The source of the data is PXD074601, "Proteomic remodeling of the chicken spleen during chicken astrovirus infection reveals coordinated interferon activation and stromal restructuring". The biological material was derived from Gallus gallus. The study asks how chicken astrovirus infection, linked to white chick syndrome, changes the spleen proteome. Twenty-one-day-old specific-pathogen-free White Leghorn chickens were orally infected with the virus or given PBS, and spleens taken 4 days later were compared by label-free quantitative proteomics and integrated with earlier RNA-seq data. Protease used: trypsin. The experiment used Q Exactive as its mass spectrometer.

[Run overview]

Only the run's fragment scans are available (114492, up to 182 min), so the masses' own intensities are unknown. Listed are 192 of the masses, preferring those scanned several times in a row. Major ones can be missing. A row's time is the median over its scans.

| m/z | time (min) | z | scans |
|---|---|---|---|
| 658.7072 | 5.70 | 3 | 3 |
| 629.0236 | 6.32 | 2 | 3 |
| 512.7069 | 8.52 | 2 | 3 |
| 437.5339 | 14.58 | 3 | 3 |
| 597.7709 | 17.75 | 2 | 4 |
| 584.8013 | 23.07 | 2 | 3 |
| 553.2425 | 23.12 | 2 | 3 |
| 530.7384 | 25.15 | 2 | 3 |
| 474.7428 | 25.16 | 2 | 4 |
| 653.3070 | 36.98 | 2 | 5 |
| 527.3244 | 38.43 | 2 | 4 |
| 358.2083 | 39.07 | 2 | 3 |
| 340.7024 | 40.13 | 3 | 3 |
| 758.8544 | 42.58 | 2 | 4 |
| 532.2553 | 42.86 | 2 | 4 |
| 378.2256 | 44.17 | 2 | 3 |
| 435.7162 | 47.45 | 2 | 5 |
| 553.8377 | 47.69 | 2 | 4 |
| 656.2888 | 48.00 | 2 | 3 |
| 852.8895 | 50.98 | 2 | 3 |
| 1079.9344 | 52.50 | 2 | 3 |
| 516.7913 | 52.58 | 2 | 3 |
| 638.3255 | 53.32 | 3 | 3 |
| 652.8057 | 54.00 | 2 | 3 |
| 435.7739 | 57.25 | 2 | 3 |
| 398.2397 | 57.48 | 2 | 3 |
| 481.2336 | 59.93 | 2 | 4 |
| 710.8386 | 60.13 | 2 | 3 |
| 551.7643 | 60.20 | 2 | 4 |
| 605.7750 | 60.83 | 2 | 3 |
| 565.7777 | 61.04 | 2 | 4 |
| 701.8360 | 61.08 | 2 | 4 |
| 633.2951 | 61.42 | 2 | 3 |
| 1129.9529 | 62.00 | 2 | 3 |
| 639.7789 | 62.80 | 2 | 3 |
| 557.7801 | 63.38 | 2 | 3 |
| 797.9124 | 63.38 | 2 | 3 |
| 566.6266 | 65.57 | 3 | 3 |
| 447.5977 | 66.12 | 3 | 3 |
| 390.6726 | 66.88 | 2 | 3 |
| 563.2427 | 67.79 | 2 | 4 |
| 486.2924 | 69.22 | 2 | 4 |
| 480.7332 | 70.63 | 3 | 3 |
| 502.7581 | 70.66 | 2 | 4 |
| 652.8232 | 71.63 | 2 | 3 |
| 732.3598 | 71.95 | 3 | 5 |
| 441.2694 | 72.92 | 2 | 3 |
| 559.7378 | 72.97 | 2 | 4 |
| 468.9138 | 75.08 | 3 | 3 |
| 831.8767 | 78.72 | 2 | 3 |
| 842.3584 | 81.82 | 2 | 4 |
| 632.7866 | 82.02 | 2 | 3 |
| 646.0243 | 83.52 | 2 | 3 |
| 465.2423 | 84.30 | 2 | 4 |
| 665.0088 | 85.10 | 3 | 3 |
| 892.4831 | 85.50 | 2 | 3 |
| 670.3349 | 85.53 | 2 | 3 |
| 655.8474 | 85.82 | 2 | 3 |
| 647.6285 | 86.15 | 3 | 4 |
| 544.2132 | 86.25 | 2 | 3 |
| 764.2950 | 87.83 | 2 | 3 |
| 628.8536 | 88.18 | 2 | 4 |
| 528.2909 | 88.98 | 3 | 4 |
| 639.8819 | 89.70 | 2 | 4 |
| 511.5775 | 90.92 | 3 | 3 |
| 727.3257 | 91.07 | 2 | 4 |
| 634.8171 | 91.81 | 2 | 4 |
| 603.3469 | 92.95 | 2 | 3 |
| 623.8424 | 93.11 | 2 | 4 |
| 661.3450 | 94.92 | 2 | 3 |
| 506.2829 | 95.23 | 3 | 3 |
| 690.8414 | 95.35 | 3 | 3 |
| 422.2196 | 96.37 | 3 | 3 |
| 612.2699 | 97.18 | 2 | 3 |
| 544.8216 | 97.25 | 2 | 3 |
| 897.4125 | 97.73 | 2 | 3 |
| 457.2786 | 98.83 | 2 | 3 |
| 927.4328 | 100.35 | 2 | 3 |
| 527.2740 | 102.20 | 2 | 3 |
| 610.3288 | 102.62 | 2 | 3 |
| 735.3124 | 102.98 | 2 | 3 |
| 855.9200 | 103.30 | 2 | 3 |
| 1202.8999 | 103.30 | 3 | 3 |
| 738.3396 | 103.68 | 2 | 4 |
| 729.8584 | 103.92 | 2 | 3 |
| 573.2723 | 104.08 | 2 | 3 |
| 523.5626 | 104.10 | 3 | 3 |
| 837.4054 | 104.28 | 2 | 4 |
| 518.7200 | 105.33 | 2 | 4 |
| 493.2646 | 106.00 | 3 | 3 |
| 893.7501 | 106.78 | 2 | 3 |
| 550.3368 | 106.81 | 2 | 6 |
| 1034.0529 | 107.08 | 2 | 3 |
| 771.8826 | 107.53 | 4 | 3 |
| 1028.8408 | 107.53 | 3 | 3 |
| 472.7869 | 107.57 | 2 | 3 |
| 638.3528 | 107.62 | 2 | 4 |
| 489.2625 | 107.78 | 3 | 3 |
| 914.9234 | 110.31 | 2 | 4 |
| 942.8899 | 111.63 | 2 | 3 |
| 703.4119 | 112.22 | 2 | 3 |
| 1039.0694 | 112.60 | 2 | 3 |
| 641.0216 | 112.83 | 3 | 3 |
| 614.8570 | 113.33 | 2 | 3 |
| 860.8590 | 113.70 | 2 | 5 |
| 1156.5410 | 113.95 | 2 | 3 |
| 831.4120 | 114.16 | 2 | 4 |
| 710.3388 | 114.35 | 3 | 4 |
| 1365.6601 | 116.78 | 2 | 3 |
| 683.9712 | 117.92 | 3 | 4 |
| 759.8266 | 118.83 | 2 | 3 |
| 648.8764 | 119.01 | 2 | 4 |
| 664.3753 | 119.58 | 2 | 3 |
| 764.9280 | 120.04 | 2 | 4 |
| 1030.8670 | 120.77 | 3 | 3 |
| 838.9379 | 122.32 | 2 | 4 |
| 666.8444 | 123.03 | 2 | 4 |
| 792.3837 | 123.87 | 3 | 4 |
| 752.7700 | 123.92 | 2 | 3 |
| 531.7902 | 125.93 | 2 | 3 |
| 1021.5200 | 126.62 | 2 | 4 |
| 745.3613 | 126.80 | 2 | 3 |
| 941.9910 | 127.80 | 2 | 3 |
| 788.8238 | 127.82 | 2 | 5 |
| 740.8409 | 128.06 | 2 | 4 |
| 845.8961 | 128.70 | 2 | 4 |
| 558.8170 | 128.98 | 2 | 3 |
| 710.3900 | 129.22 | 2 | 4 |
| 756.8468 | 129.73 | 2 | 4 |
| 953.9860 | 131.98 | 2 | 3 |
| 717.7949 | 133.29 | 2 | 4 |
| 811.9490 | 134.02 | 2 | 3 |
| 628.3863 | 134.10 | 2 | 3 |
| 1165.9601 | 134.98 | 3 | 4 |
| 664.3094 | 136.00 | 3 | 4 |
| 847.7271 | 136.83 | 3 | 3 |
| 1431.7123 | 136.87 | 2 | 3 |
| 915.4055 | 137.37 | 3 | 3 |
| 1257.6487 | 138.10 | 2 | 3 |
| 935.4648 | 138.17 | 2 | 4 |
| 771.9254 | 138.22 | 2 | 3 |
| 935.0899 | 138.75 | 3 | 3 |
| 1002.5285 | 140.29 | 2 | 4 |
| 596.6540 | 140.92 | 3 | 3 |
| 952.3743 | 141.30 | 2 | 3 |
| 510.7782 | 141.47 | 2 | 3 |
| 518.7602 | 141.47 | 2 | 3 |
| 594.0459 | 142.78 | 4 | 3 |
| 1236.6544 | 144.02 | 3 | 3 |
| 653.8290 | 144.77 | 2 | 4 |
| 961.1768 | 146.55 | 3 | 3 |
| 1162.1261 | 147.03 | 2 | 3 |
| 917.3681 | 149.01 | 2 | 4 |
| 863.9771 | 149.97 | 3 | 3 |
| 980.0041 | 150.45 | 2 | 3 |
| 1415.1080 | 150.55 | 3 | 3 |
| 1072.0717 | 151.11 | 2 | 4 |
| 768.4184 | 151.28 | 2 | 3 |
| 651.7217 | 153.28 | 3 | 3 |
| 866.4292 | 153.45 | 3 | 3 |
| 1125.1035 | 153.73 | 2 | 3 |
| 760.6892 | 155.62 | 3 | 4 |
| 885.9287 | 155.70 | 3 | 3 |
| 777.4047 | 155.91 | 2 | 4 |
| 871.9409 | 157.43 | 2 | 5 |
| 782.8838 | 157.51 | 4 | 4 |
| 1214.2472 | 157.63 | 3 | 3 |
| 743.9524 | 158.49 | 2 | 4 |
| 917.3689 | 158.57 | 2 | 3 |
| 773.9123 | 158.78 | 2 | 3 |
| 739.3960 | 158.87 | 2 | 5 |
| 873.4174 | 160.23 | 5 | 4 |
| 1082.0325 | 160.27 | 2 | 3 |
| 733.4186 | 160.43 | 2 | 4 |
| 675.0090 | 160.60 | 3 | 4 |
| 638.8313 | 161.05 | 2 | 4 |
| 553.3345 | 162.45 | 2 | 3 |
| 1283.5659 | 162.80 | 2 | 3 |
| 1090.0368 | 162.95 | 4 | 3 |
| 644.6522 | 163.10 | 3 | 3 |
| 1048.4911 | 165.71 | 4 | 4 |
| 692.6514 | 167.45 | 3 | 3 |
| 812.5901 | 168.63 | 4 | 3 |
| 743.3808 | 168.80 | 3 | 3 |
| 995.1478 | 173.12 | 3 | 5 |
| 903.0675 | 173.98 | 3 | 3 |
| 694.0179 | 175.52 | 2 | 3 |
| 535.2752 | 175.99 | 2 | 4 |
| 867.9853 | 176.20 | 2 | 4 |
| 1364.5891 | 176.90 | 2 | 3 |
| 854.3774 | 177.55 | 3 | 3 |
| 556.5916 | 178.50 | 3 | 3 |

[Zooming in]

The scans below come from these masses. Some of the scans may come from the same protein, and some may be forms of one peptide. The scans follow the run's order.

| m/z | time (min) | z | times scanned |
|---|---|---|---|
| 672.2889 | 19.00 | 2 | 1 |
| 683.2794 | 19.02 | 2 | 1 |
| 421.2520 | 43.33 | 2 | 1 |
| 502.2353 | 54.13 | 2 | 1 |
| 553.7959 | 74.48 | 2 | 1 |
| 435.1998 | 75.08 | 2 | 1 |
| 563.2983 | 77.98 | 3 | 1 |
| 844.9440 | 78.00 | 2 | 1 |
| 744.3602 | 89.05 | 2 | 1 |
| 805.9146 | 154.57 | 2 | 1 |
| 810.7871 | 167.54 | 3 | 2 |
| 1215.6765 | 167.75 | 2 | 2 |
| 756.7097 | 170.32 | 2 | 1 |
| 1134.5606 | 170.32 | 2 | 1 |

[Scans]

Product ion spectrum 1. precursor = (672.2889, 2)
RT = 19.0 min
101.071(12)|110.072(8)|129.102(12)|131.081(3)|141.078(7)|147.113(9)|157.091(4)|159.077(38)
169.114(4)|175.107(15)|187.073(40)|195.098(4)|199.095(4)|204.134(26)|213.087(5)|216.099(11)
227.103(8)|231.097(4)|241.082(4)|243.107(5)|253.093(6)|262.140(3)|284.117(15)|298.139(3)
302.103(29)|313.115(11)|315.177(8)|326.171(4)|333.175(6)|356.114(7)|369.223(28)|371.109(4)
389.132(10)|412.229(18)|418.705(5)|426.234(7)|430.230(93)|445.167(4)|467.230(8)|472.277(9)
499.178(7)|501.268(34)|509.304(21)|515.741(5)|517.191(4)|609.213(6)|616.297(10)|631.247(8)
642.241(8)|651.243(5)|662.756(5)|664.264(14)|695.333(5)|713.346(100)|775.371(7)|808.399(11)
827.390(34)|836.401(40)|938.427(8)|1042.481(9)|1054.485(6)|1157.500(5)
Shortlist:
#1 DADSQNPDAPEGK (confidence 99%)
Source protein: Coatomer subunit alpha (COPA, H9L3L2)
Matched peaks:
y7	713.35
y4	430.23
b2	187.07
a2	159.08
y8	827.39
y5	501.27
b3	302.10
y2	204.13
immonium Q	101.07
y1-H2O	129.10
int(SQ)	216.10
b4	389.13
y6	616.30
y10	1042.48
y1	147.11
y9-NH3	938.43
int(PE)	227.10
b5-H2O	499.18
y3	333.18
y7-H2O	695.33
int(QN)	243.11
int(PD)	213.09
y11	1157.50
int(DSQN)	445.17
b5	517.19
int(APE)	298.14

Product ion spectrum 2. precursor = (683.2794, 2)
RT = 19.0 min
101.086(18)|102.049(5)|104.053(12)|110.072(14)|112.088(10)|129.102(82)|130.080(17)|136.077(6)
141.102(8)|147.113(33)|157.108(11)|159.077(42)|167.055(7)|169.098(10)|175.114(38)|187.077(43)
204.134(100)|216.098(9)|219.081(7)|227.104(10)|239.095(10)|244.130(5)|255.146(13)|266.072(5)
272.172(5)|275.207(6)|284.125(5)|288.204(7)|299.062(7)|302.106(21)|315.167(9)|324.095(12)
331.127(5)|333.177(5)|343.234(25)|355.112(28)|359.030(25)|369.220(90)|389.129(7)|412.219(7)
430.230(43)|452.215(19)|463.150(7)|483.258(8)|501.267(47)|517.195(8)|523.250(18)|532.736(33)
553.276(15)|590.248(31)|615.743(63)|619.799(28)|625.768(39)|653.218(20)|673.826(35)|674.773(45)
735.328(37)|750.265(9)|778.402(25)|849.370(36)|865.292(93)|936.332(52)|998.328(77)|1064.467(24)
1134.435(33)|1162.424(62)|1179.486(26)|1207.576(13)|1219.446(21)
Relative to scan 1, this peptide measures about 21.98 Da heavier. Recurring here: that scan's b4, y1, y2, y3, y4 and y5. Moved by the same mass: scan 1's y7 to 735.33, y8 to 849.37, y10 to 1064.47, y11 to 1179.49.
Shortlist:
#1 DADSQNPDAPEGK + a sodium ion in place of a proton (+21.982 Da) (site open) (confidence 90%)
Source protein: Coatomer subunit alpha (COPA, H9L3L2)
Matched peaks:
y2	204.13
b8	865.29
y1-H2O	129.10
b11	1162.42
b9	936.33
y5	501.27
prec-NH3++	674.77
y4	430.23
a2	159.08
y12++	625.77
y7	735.33
y8	849.37
y1	147.11
a11	1134.44
y10++	532.74
y11++	590.25
y11	1179.49
y10	1064.47
b12	1219.45
int(AP)	169.10
int(PE)	227.10
int(SQ)	216.10
y3-H2O	315.17
int(AP-CO)	141.10
y5-H2O	483.26
y4-H2O	412.22
b4	389.13
y3	333.18
int(DSQ)	331.13
int(PEG)	284.13

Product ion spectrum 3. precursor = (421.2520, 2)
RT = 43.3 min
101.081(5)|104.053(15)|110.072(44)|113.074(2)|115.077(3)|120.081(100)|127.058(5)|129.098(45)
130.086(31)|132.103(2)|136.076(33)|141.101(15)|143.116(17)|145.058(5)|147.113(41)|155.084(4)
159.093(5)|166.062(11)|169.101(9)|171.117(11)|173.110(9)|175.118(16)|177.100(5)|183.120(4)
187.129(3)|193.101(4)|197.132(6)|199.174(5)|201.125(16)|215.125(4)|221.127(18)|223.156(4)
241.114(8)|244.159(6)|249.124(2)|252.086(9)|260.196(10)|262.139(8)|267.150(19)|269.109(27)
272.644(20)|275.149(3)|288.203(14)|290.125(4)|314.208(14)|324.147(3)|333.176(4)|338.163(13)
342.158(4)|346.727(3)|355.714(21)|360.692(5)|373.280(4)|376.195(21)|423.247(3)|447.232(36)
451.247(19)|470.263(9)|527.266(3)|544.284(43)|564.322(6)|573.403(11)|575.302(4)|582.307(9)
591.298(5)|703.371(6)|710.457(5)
Shortlist:
#1 MHSILIK (confidence 95%)
Source protein: Coatomer subunit alpha (COPA, H9L3L2)
Matched peaks:
immonium H	110.07
y1	147.11
y1-NH3	130.09
b2	269.11
immonium M	104.05
int(SIL)	314.21
y5	573.40
y2	260.20
b5	582.31
a2	241.11
y6	710.46
y3	373.28
y6-H2O++	346.73

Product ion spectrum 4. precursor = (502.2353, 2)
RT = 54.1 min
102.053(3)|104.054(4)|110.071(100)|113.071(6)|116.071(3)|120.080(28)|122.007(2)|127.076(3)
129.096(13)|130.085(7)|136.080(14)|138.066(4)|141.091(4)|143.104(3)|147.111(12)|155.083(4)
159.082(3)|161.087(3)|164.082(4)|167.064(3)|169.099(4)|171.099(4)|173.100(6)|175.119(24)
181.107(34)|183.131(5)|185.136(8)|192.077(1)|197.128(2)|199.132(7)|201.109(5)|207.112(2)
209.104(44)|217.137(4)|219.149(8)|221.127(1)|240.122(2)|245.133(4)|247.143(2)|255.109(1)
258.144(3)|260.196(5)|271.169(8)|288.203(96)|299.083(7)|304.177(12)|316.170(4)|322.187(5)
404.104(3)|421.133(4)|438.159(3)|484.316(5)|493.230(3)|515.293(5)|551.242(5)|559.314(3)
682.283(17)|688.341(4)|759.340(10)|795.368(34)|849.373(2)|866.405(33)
Shortlist:
#1 HAIMIC[Methylthio]NR (confidence 99%)
Source protein: Coatomer subunit alpha (COPA, H9L3L2)
Matched peaks:
immonium H	110.07
b2	209.10
y6	795.37
a2	181.11
y7	866.41
y1	175.12
y5	682.28
b3-H2O	304.18
b3	322.19
y4	551.24
immonium M	104.05
int(IM)	245.13
y3-NH3	421.13
int(IM-CO)	217.14
int(AIM)	316.17
y3	438.16
prec-H2O++	493.23
y7-NH3	849.37

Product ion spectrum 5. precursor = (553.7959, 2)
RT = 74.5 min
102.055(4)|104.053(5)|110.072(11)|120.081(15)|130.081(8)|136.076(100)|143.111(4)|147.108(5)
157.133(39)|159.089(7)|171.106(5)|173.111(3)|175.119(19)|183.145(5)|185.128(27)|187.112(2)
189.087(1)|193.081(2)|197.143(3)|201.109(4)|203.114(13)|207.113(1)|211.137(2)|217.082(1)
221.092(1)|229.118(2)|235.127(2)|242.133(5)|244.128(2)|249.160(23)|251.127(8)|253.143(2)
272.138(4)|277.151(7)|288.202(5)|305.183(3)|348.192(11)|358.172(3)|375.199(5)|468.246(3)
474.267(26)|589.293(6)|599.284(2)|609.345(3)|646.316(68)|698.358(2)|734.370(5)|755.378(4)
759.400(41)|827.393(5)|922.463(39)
Shortlist:
#1 ALYLGDVAER (confidence 99%)
Source protein: Coatomer subunit alpha (COPA, H9L3L2)
Matched peaks:
immonium Y	136.08
y6	646.32
y7	759.40
a2	157.13
y8	922.46
b2	185.13
y4	474.27
y1	175.12
b3	348.19
y5	589.29
y3	375.20
immonium E	102.06
y3-NH3	358.17

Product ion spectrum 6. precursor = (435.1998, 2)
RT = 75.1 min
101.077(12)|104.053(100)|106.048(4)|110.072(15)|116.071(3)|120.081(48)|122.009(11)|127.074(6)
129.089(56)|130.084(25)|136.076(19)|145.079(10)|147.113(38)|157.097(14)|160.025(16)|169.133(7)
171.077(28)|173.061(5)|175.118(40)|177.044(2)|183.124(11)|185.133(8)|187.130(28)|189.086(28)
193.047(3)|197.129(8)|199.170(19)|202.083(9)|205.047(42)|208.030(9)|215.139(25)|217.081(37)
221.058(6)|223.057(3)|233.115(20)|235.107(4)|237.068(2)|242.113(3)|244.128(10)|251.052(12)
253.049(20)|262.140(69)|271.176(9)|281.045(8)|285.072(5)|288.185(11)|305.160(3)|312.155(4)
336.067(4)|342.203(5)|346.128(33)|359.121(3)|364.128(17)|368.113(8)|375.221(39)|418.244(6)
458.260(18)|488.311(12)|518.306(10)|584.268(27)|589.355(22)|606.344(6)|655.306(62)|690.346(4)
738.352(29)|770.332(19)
Shortlist:
#1 MC[Methylthio]TLIDK (confidence 99%)
Source protein: Coatomer subunit alpha (COPA, H9L3L2)
Matched peaks:
immonium M	104.05
y2	262.14
y3	375.22
y1	147.11
y6	738.35
y5	589.36
a2	253.05
y4	488.31
y2-H2O	244.13
b2	281.05
int(LID)	342.20

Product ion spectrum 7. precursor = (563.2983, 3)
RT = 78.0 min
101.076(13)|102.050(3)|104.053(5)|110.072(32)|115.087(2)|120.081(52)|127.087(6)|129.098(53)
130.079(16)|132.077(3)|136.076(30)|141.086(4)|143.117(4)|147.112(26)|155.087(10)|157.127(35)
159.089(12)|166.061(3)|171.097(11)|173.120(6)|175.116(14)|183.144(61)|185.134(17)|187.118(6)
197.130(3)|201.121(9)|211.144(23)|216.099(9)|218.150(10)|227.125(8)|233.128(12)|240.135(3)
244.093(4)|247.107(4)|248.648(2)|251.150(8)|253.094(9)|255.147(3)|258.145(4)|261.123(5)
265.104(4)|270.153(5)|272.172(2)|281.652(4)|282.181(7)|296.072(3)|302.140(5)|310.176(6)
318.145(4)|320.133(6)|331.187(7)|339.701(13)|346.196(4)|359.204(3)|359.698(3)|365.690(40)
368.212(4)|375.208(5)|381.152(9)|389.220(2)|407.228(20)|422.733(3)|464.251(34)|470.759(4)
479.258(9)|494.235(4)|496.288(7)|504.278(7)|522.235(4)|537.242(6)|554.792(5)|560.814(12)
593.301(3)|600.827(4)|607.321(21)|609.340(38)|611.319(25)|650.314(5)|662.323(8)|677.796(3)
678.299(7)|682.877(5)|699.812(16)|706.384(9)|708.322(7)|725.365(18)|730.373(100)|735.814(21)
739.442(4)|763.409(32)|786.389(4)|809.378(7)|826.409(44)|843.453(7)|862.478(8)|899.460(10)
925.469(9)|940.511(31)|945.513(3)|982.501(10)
Shortlist:
#1 LLHDQVGVTNFGPYK (confidence 99%)
Source protein: Coatomer subunit alpha (COPA, H9L3L2)
Matched peaks:
immonium F	120.08
y7	826.41
y4	464.25
b7	763.41
immonium H	110.07
immonium Y	136.08
y1	147.11
y5	611.32
b5	607.32
y3	407.23
y6	725.37
y9	982.50
int(HDQ)	381.15
b4	479.26
b6	706.38
y8	925.47
b8	862.48
y7-NH3	809.38
y2	310.18
int(LHDQ)	494.24
int(GVT)	258.15
int(GPY)	318.15
b9-H2O	945.51
b4++	240.14
b8-H2O++	422.73
y3-H2O	389.22
Apparently also in the isolation window: ALPLPEEVTR, charge 2, m/z 562.82; its peaks: b3 282.18, y4 504.28, y6 730.37, y7 843.45, y8 940.51

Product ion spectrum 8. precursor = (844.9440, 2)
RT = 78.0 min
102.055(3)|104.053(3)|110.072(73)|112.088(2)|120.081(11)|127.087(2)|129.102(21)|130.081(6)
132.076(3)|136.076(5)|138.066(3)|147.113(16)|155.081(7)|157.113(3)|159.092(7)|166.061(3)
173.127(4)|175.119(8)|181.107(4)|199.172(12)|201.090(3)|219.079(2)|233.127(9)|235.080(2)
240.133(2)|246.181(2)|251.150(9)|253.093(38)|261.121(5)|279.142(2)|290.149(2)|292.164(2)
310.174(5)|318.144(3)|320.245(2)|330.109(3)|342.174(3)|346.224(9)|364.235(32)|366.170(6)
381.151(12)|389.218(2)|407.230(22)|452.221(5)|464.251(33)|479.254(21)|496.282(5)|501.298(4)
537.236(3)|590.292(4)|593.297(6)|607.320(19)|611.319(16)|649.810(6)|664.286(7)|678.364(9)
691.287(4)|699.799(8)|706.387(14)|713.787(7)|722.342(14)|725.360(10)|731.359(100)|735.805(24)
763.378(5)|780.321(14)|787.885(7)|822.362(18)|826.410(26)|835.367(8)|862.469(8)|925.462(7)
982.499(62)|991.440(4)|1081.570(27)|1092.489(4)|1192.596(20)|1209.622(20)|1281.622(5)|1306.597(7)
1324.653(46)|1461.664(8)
Shortlist:
#1 LLHDQVGVTNFGPYK with an M+1 precursor (confidence 99%)
Source protein: Coatomer subunit alpha (COPA, H9L3L2)
Matched peaks:
y13++	731.36
immonium H	110.07
y9	982.50
y12	1324.65
int(HD)	253.09
y4	464.25
b3	364.24
y10	1081.57
y7	826.41
y3	407.23
y1-H2O	129.10
y11	1209.62
y11-NH3	1192.60
b5	607.32
y1	147.11
y5	611.32
b6	706.39
int(HDQ)	381.15
immonium F	120.08
y6	725.36
b3-H2O	346.22
int(PY-CO)	233.13
int(LH)	251.15
int(GP)	155.08
immonium Y	136.08
int(PY)	261.12
y2	310.17
b5-NH3	590.29
int(GPY)	318.14
y3-H2O	389.22
int(GP-CO)	127.09
y2-H2O	292.16

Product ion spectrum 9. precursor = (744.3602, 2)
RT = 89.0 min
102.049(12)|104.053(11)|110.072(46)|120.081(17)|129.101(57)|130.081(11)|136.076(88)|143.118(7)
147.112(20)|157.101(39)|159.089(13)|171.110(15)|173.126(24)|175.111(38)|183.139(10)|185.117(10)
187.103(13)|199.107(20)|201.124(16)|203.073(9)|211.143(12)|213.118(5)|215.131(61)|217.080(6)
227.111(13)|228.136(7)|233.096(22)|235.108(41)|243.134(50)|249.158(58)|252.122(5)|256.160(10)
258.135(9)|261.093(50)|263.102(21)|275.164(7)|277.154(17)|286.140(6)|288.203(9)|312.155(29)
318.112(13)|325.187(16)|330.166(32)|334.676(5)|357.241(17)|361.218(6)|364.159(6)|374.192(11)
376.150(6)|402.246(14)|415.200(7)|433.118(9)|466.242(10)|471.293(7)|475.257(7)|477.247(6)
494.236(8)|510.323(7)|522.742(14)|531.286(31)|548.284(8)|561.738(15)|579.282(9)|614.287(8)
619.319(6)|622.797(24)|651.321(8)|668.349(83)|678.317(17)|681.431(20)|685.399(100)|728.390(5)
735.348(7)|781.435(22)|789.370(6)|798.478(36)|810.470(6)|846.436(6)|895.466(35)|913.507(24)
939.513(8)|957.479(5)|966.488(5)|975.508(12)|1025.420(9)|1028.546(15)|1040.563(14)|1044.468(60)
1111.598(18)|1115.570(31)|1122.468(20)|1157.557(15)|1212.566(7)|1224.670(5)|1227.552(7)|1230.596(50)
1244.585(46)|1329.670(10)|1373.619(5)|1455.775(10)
Shortlist:
#1 LESLC[Methylthio]NIHENIR with an M+1 precursor (confidence 99%)
Source protein: Coatomer subunit alpha (COPA, H9L3L2)
Matched peaks:
y5	668.35
y8	1044.47
b2	243.13
immonium H	110.07
y10	1244.59
y7	895.47
b3	330.17
y4	531.29
b3-H2O	312.16
y10++	622.80
y6	781.44
y11-H2O++	678.32
y9	1157.56
y3	402.25
y8++	522.74
y2	288.20
y9++	579.28
int(NIHE)	494.24
y5-NH3	651.32
y10-NH3++	614.29
y10-NH3	1227.55
prec-NH3++	735.35
y11	1373.62

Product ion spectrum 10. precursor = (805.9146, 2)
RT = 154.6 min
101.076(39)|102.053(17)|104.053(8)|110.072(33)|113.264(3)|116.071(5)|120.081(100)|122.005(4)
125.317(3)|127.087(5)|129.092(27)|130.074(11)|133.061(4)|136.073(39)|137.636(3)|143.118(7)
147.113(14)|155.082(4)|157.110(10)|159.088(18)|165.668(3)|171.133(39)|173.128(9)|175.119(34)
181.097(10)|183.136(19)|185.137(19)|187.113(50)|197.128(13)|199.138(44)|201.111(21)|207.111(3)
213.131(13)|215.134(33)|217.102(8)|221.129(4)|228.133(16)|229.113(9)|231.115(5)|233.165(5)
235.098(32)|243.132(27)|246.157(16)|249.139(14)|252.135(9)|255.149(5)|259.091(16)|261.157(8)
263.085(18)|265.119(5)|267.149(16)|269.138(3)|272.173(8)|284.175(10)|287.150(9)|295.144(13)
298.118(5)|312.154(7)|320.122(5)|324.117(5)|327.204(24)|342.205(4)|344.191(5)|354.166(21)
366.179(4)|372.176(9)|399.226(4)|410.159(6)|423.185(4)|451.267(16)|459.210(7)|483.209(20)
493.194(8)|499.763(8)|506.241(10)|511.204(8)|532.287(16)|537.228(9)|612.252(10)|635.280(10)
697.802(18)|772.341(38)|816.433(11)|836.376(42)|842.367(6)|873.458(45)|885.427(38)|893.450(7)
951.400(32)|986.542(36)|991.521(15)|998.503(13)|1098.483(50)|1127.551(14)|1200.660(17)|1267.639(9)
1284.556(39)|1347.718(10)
Shortlist:
#1 C[Methylthio]LFTLLGHLDYIR with an M+1 precursor (confidence 99%)
Source protein: Coatomer subunit alpha (COPA, H9L3L2)
Matched peaks:
immonium F	120.08
y7	873.46
immonium Y	136.07
y8	986.54
y1	175.12
immonium H	110.07
a4	483.21
b2	263.09
y10	1200.66
y3	451.27
y6	816.43
y11	1347.72
y1-H2O	157.11
b4	511.20
b4-H2O	493.19
b3	410.16
int(HLD)	366.18

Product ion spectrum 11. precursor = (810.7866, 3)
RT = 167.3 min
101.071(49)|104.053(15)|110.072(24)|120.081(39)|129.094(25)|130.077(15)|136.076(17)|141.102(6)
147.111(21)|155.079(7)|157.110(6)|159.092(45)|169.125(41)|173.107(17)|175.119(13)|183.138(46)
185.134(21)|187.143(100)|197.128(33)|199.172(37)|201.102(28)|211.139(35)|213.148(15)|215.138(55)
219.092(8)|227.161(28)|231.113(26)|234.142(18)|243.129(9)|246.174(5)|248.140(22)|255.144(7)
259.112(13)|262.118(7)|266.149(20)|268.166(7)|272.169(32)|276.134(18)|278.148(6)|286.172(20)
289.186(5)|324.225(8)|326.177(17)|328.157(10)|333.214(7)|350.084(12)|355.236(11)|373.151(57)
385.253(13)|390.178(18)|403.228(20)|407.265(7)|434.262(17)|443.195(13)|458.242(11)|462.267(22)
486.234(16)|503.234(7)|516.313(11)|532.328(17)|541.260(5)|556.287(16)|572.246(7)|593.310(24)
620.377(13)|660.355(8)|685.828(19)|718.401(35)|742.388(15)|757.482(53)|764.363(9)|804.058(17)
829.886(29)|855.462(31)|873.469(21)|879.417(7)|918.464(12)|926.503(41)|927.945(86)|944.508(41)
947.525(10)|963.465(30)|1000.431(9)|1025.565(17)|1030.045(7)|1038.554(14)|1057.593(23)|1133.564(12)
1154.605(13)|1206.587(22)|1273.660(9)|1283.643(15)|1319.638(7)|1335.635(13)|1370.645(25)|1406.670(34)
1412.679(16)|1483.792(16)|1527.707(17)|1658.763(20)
Shortlist:
#1 LLQPPAPVMPLDTNWPLLTVSK (confidence 90%)
Source protein: Coatomer subunit alpha (COPA, H9L3L2)
Matched peaks:
y7	757.48
immonium Q	101.07
immonium W	159.09
y9	1057.59
y1	147.11
y2	234.14
y4	434.26
y13	1483.79
immonium M	104.05
y19++	1038.55
b6	620.38
b3	355.24
b9	947.53
y11	1273.66
y19-NH3++	1030.05
y3	333.21

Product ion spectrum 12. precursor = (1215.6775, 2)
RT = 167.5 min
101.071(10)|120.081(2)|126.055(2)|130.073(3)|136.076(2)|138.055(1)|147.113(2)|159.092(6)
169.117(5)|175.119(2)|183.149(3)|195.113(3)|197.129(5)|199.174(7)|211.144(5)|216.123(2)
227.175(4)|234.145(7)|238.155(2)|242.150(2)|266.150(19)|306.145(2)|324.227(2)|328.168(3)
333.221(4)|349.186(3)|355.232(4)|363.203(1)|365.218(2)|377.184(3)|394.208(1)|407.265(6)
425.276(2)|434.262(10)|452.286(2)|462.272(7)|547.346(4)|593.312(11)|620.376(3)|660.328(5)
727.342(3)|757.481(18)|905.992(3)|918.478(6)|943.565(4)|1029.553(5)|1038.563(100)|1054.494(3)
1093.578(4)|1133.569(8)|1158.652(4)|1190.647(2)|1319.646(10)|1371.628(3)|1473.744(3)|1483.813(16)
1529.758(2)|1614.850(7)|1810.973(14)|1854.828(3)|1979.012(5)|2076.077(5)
Same neutral mass as scan 11, at another charge and at about the same time. Recurring here: that scan's b3, b6, y1, y2, y4, y7, y13 and y19++.
Shortlist:
#1 LLQPPAPVMPLDTNWPLLTVSK (confidence 99%)
Source protein: Coatomer subunit alpha (COPA, H9L3L2)
Matched peaks:
y19++	1038.56
int(PPA)	266.15
y7	757.48
y13	1483.81
y16	1810.97
int(PPAPVM)	593.31
immonium Q	101.07
y4	434.26
y2	234.15
y14	1614.85
int(PPAPV)	462.27
immonium W	159.09
y19-H2O++	1029.55
int(PL)	211.14
int(PV)	197.13
b2	227.18
y20-H2O++	1093.58
y10	1158.65
y5	547.35
b3	355.23
y8	943.57
int(PLDTNW)	727.34
int(PL-CO)	183.15
b6	620.38
int(PP)	195.11
y16++	905.99
int(PVM)	328.17
y1	147.11
int(LQ)	242.15
int(PLL)	324.23
int(PAPV)	365.22
b4	452.29
int(PLLT)	425.28
int(QPPA)	394.21
int(PPAP)	363.20

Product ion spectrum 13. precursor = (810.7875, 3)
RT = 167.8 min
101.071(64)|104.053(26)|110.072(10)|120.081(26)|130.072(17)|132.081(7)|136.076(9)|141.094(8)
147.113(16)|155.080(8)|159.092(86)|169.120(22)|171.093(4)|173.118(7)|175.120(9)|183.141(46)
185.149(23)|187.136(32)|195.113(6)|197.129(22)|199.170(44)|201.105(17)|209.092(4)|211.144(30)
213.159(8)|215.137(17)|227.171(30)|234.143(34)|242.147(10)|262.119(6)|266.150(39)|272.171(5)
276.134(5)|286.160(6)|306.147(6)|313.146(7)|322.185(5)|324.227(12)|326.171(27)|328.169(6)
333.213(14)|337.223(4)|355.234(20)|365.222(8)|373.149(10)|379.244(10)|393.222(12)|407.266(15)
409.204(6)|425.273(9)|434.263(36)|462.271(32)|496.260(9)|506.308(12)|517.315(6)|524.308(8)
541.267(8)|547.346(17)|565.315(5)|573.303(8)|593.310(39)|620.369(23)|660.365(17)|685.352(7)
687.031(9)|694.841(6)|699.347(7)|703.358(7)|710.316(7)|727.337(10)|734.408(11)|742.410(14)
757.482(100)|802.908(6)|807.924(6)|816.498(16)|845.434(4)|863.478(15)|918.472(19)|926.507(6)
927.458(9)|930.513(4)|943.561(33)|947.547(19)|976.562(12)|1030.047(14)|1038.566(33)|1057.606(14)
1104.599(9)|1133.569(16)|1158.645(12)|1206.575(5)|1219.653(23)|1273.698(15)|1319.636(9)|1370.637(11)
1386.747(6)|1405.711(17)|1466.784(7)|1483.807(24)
Same neutral mass as scan 12, in a different charge state and at about the same time. Recurring here: scan 12's y2, y4, y5, y7, y8, y10, y13 and y19++.
Shortlist:
#1 LLQPPAPVMPLDTNWPLLTVSK (confidence 99%)
Source protein: Coatomer subunit alpha (COPA, H9L3L2)
Matched peaks:
y7	757.48
immonium W	159.09
immonium Q	101.07
int(PPAPVM)	593.31
int(PPA)	266.15
y4	434.26
y2	234.14
y8	943.56
y19++	1038.57
int(PPAPV)	462.27
int(PLD)	326.17
immonium M	104.05
y13	1483.81
b6	620.37
b3	355.23
b9	947.55
y5	547.35
b8	816.50
y1	147.11
y13++	742.41
y9	1057.61
y19-NH3++	1030.05
y3	333.21
y10	1158.65
int(PLL)	324.23
y7++	379.24
int(PLDTNW)	727.34
int(PAPVM)	496.26
int(PLLT)	425.27
y13-NH3	1466.78
y14++	807.92
int(PVM)	328.17
y12	1386.75
b3-H2O	337.22
b9-NH3	930.51

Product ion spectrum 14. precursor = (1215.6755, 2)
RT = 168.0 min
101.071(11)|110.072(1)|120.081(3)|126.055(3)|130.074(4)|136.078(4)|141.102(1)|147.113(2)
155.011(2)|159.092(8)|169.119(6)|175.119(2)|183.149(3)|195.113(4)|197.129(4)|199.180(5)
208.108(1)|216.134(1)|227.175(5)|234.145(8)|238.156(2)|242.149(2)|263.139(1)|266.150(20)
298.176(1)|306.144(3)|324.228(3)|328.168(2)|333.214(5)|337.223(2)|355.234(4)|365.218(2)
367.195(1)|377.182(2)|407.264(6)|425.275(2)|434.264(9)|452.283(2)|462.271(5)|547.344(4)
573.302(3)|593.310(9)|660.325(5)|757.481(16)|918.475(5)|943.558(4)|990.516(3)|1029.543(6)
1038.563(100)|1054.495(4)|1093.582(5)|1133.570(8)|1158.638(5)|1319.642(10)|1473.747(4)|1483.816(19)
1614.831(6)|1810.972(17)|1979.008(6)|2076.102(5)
Same neutral mass as scan 11, at another charge. Shared peaks include scan 11's b3, y1, y2, y3, y4, y7, y13 and y19++.
Shortlist:
#1 LLQPPAPVMPLDTNWPLLTVSK (confidence 99%)
Source protein: Coatomer subunit alpha (COPA, H9L3L2)
Matched peaks:
y19++	1038.56
int(PPA)	266.15
y13	1483.82
y16	1810.97
y7	757.48
immonium Q	101.07
y4	434.26
int(PPAPVM)	593.31
y2	234.15
immonium W	159.09
y14	1614.83
y19-H2O++	1029.54
a2	199.18
y3	333.21
b2	227.18
int(PPAPV)	462.27
y10	1158.64
y19	2076.10
y20-H2O++	1093.58
int(PV)	197.13
int(PP)	195.11
b3	355.23
y8	943.56
y5	547.34
int(PLL)	324.23
y1	147.11
int(PAPV)	365.22
int(LQ)	242.15
int(PVM)	328.17
b3-H2O	337.22
int(PLLT)	425.28
b4	452.28
y2-H2O	216.13

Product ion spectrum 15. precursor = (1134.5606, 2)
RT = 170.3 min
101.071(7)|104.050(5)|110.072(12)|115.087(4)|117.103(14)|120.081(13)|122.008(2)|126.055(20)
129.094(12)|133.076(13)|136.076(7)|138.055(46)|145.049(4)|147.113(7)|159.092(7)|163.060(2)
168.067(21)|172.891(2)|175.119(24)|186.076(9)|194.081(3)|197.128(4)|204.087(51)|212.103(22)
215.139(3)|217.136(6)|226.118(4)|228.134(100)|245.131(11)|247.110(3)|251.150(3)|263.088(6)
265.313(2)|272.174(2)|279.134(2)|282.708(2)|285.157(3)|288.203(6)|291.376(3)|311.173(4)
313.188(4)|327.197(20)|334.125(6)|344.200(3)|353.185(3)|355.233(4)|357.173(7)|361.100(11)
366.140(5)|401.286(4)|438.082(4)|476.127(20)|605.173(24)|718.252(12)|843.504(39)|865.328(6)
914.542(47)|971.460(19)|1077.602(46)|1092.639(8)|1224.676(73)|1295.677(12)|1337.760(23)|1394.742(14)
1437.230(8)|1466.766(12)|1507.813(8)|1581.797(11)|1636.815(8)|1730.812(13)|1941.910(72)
Shortlist:
#1 VQVPNC[Methylthio]DEIFYAGTGNLLLR (confidence 99%)
Source protein: Coatomer subunit alpha (COPA, H9L3L2)
Matched peaks:
b2	228.13
y11	1224.68
y17	1941.91
y9	914.54
y10	1077.60
y8	843.50
int(PNC[Methylthio]DE)	605.17
y1	175.12
y12	1337.76
int(PN)	212.10
int(PNC[Methylthio]D)	476.13
b3	327.20
y17++	971.46
y15	1730.81
immonium F	120.08
int(PNC[Methylthio]DEI)	718.25
int(PNC[Methylthio])	361.10
y14	1581.80
immonium Y	136.08
immonium Q	101.07
y2	288.20
int(VP)	197.13
int(VPN)	311.17
y3	401.29
int(GNL)	285.16

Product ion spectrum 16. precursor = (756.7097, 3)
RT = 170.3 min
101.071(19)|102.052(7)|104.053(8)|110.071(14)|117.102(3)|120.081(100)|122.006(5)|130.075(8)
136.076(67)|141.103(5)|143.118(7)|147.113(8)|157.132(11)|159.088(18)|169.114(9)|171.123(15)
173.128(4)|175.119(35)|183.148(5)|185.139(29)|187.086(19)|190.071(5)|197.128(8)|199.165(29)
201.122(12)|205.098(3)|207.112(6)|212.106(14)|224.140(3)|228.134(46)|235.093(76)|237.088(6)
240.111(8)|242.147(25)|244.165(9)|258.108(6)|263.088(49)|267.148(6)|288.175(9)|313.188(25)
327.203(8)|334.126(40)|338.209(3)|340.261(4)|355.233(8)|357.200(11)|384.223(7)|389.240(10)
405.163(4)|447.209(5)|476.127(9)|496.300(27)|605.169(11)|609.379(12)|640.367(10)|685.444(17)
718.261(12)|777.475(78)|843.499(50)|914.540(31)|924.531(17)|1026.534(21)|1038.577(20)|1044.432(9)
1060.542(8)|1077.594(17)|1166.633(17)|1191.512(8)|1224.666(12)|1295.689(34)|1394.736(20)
Same neutral mass as scan 15, in a different charge state and at about the same time. Recurring here: scan 15's b2, b3, y1, y8, y9, y10 and y11.
Shortlist:
#1 VQVPNC[Methylthio]DEIFYAGTGNLLLR (confidence 90%)
Source protein: Coatomer subunit alpha (COPA, H9L3L2)
Matched peaks:
immonium F	120.08
immonium Y	136.08
y8	843.50
b2	228.13
y1	175.12
y9	914.54
immonium Q	101.07
y10	1077.59
y6	685.44
y11	1224.67
int(PNC[Methylthio]DE)	605.17
b9	1044.43
int(PNC[Methylthio]D)	476.13
b10	1191.51
b3	327.20
int(LLL)	340.26
Apparently also in the isolation window: C[Methylthio]IALAQLLVEQNFPAIAIHR, charge 3, m/z 756.08; its peaks: b2 263.09, b3 334.13, b4 447.21, y4 496.30, y5 609.38, y7 777.48, y9 1038.58, y10 1166.63, y11 1295.69

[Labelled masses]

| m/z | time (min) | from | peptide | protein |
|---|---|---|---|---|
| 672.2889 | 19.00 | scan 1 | DADSQNPDAPEGK | COPA |
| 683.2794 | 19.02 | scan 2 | DADSQNPDAPEGK + a sodium ion in place of a proton (+21.982 Da) (site open) | COPA |
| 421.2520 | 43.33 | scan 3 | MHSILIK | COPA |
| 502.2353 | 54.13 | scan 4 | HAIMIC[Methylthio]NR | COPA |
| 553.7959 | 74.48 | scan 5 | ALYLGDVAER | COPA |
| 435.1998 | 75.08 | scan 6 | MC[Methylthio]TLIDK | COPA |
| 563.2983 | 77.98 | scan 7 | LLHDQVGVTNFGPYK | COPA |
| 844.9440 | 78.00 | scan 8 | LLHDQVGVTNFGPYK with an M+1 precursor | COPA |
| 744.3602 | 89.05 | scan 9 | LESLC[Methylthio]NIHENIR with an M+1 precursor | COPA |
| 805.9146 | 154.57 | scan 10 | C[Methylthio]LFTLLGHLDYIR with an M+1 precursor | COPA |
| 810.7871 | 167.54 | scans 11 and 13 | LLQPPAPVMPLDTNWPLLTVSK | COPA |
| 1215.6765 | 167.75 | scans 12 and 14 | LLQPPAPVMPLDTNWPLLTVSK | COPA |
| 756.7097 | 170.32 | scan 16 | VQVPNC[Methylthio]DEIFYAGTGNLLLR | COPA |
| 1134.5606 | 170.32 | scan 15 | VQVPNC[Methylthio]DEIFYAGTGNLLLR | COPA |

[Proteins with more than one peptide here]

- Scans 1, 2, 3, 4, 5, 6, 7, 8, 9, 10, 11, 12, 13, 14, 15 and 16: 10 peptides of Coatomer subunit alpha (COPA, H9L3L2). These scans cover residues 40-46, 85-97, 399-411, 432-438, 448-467, 509-516, 518-529, 736-745, 794-815 and 942-956 of its 1224 residues.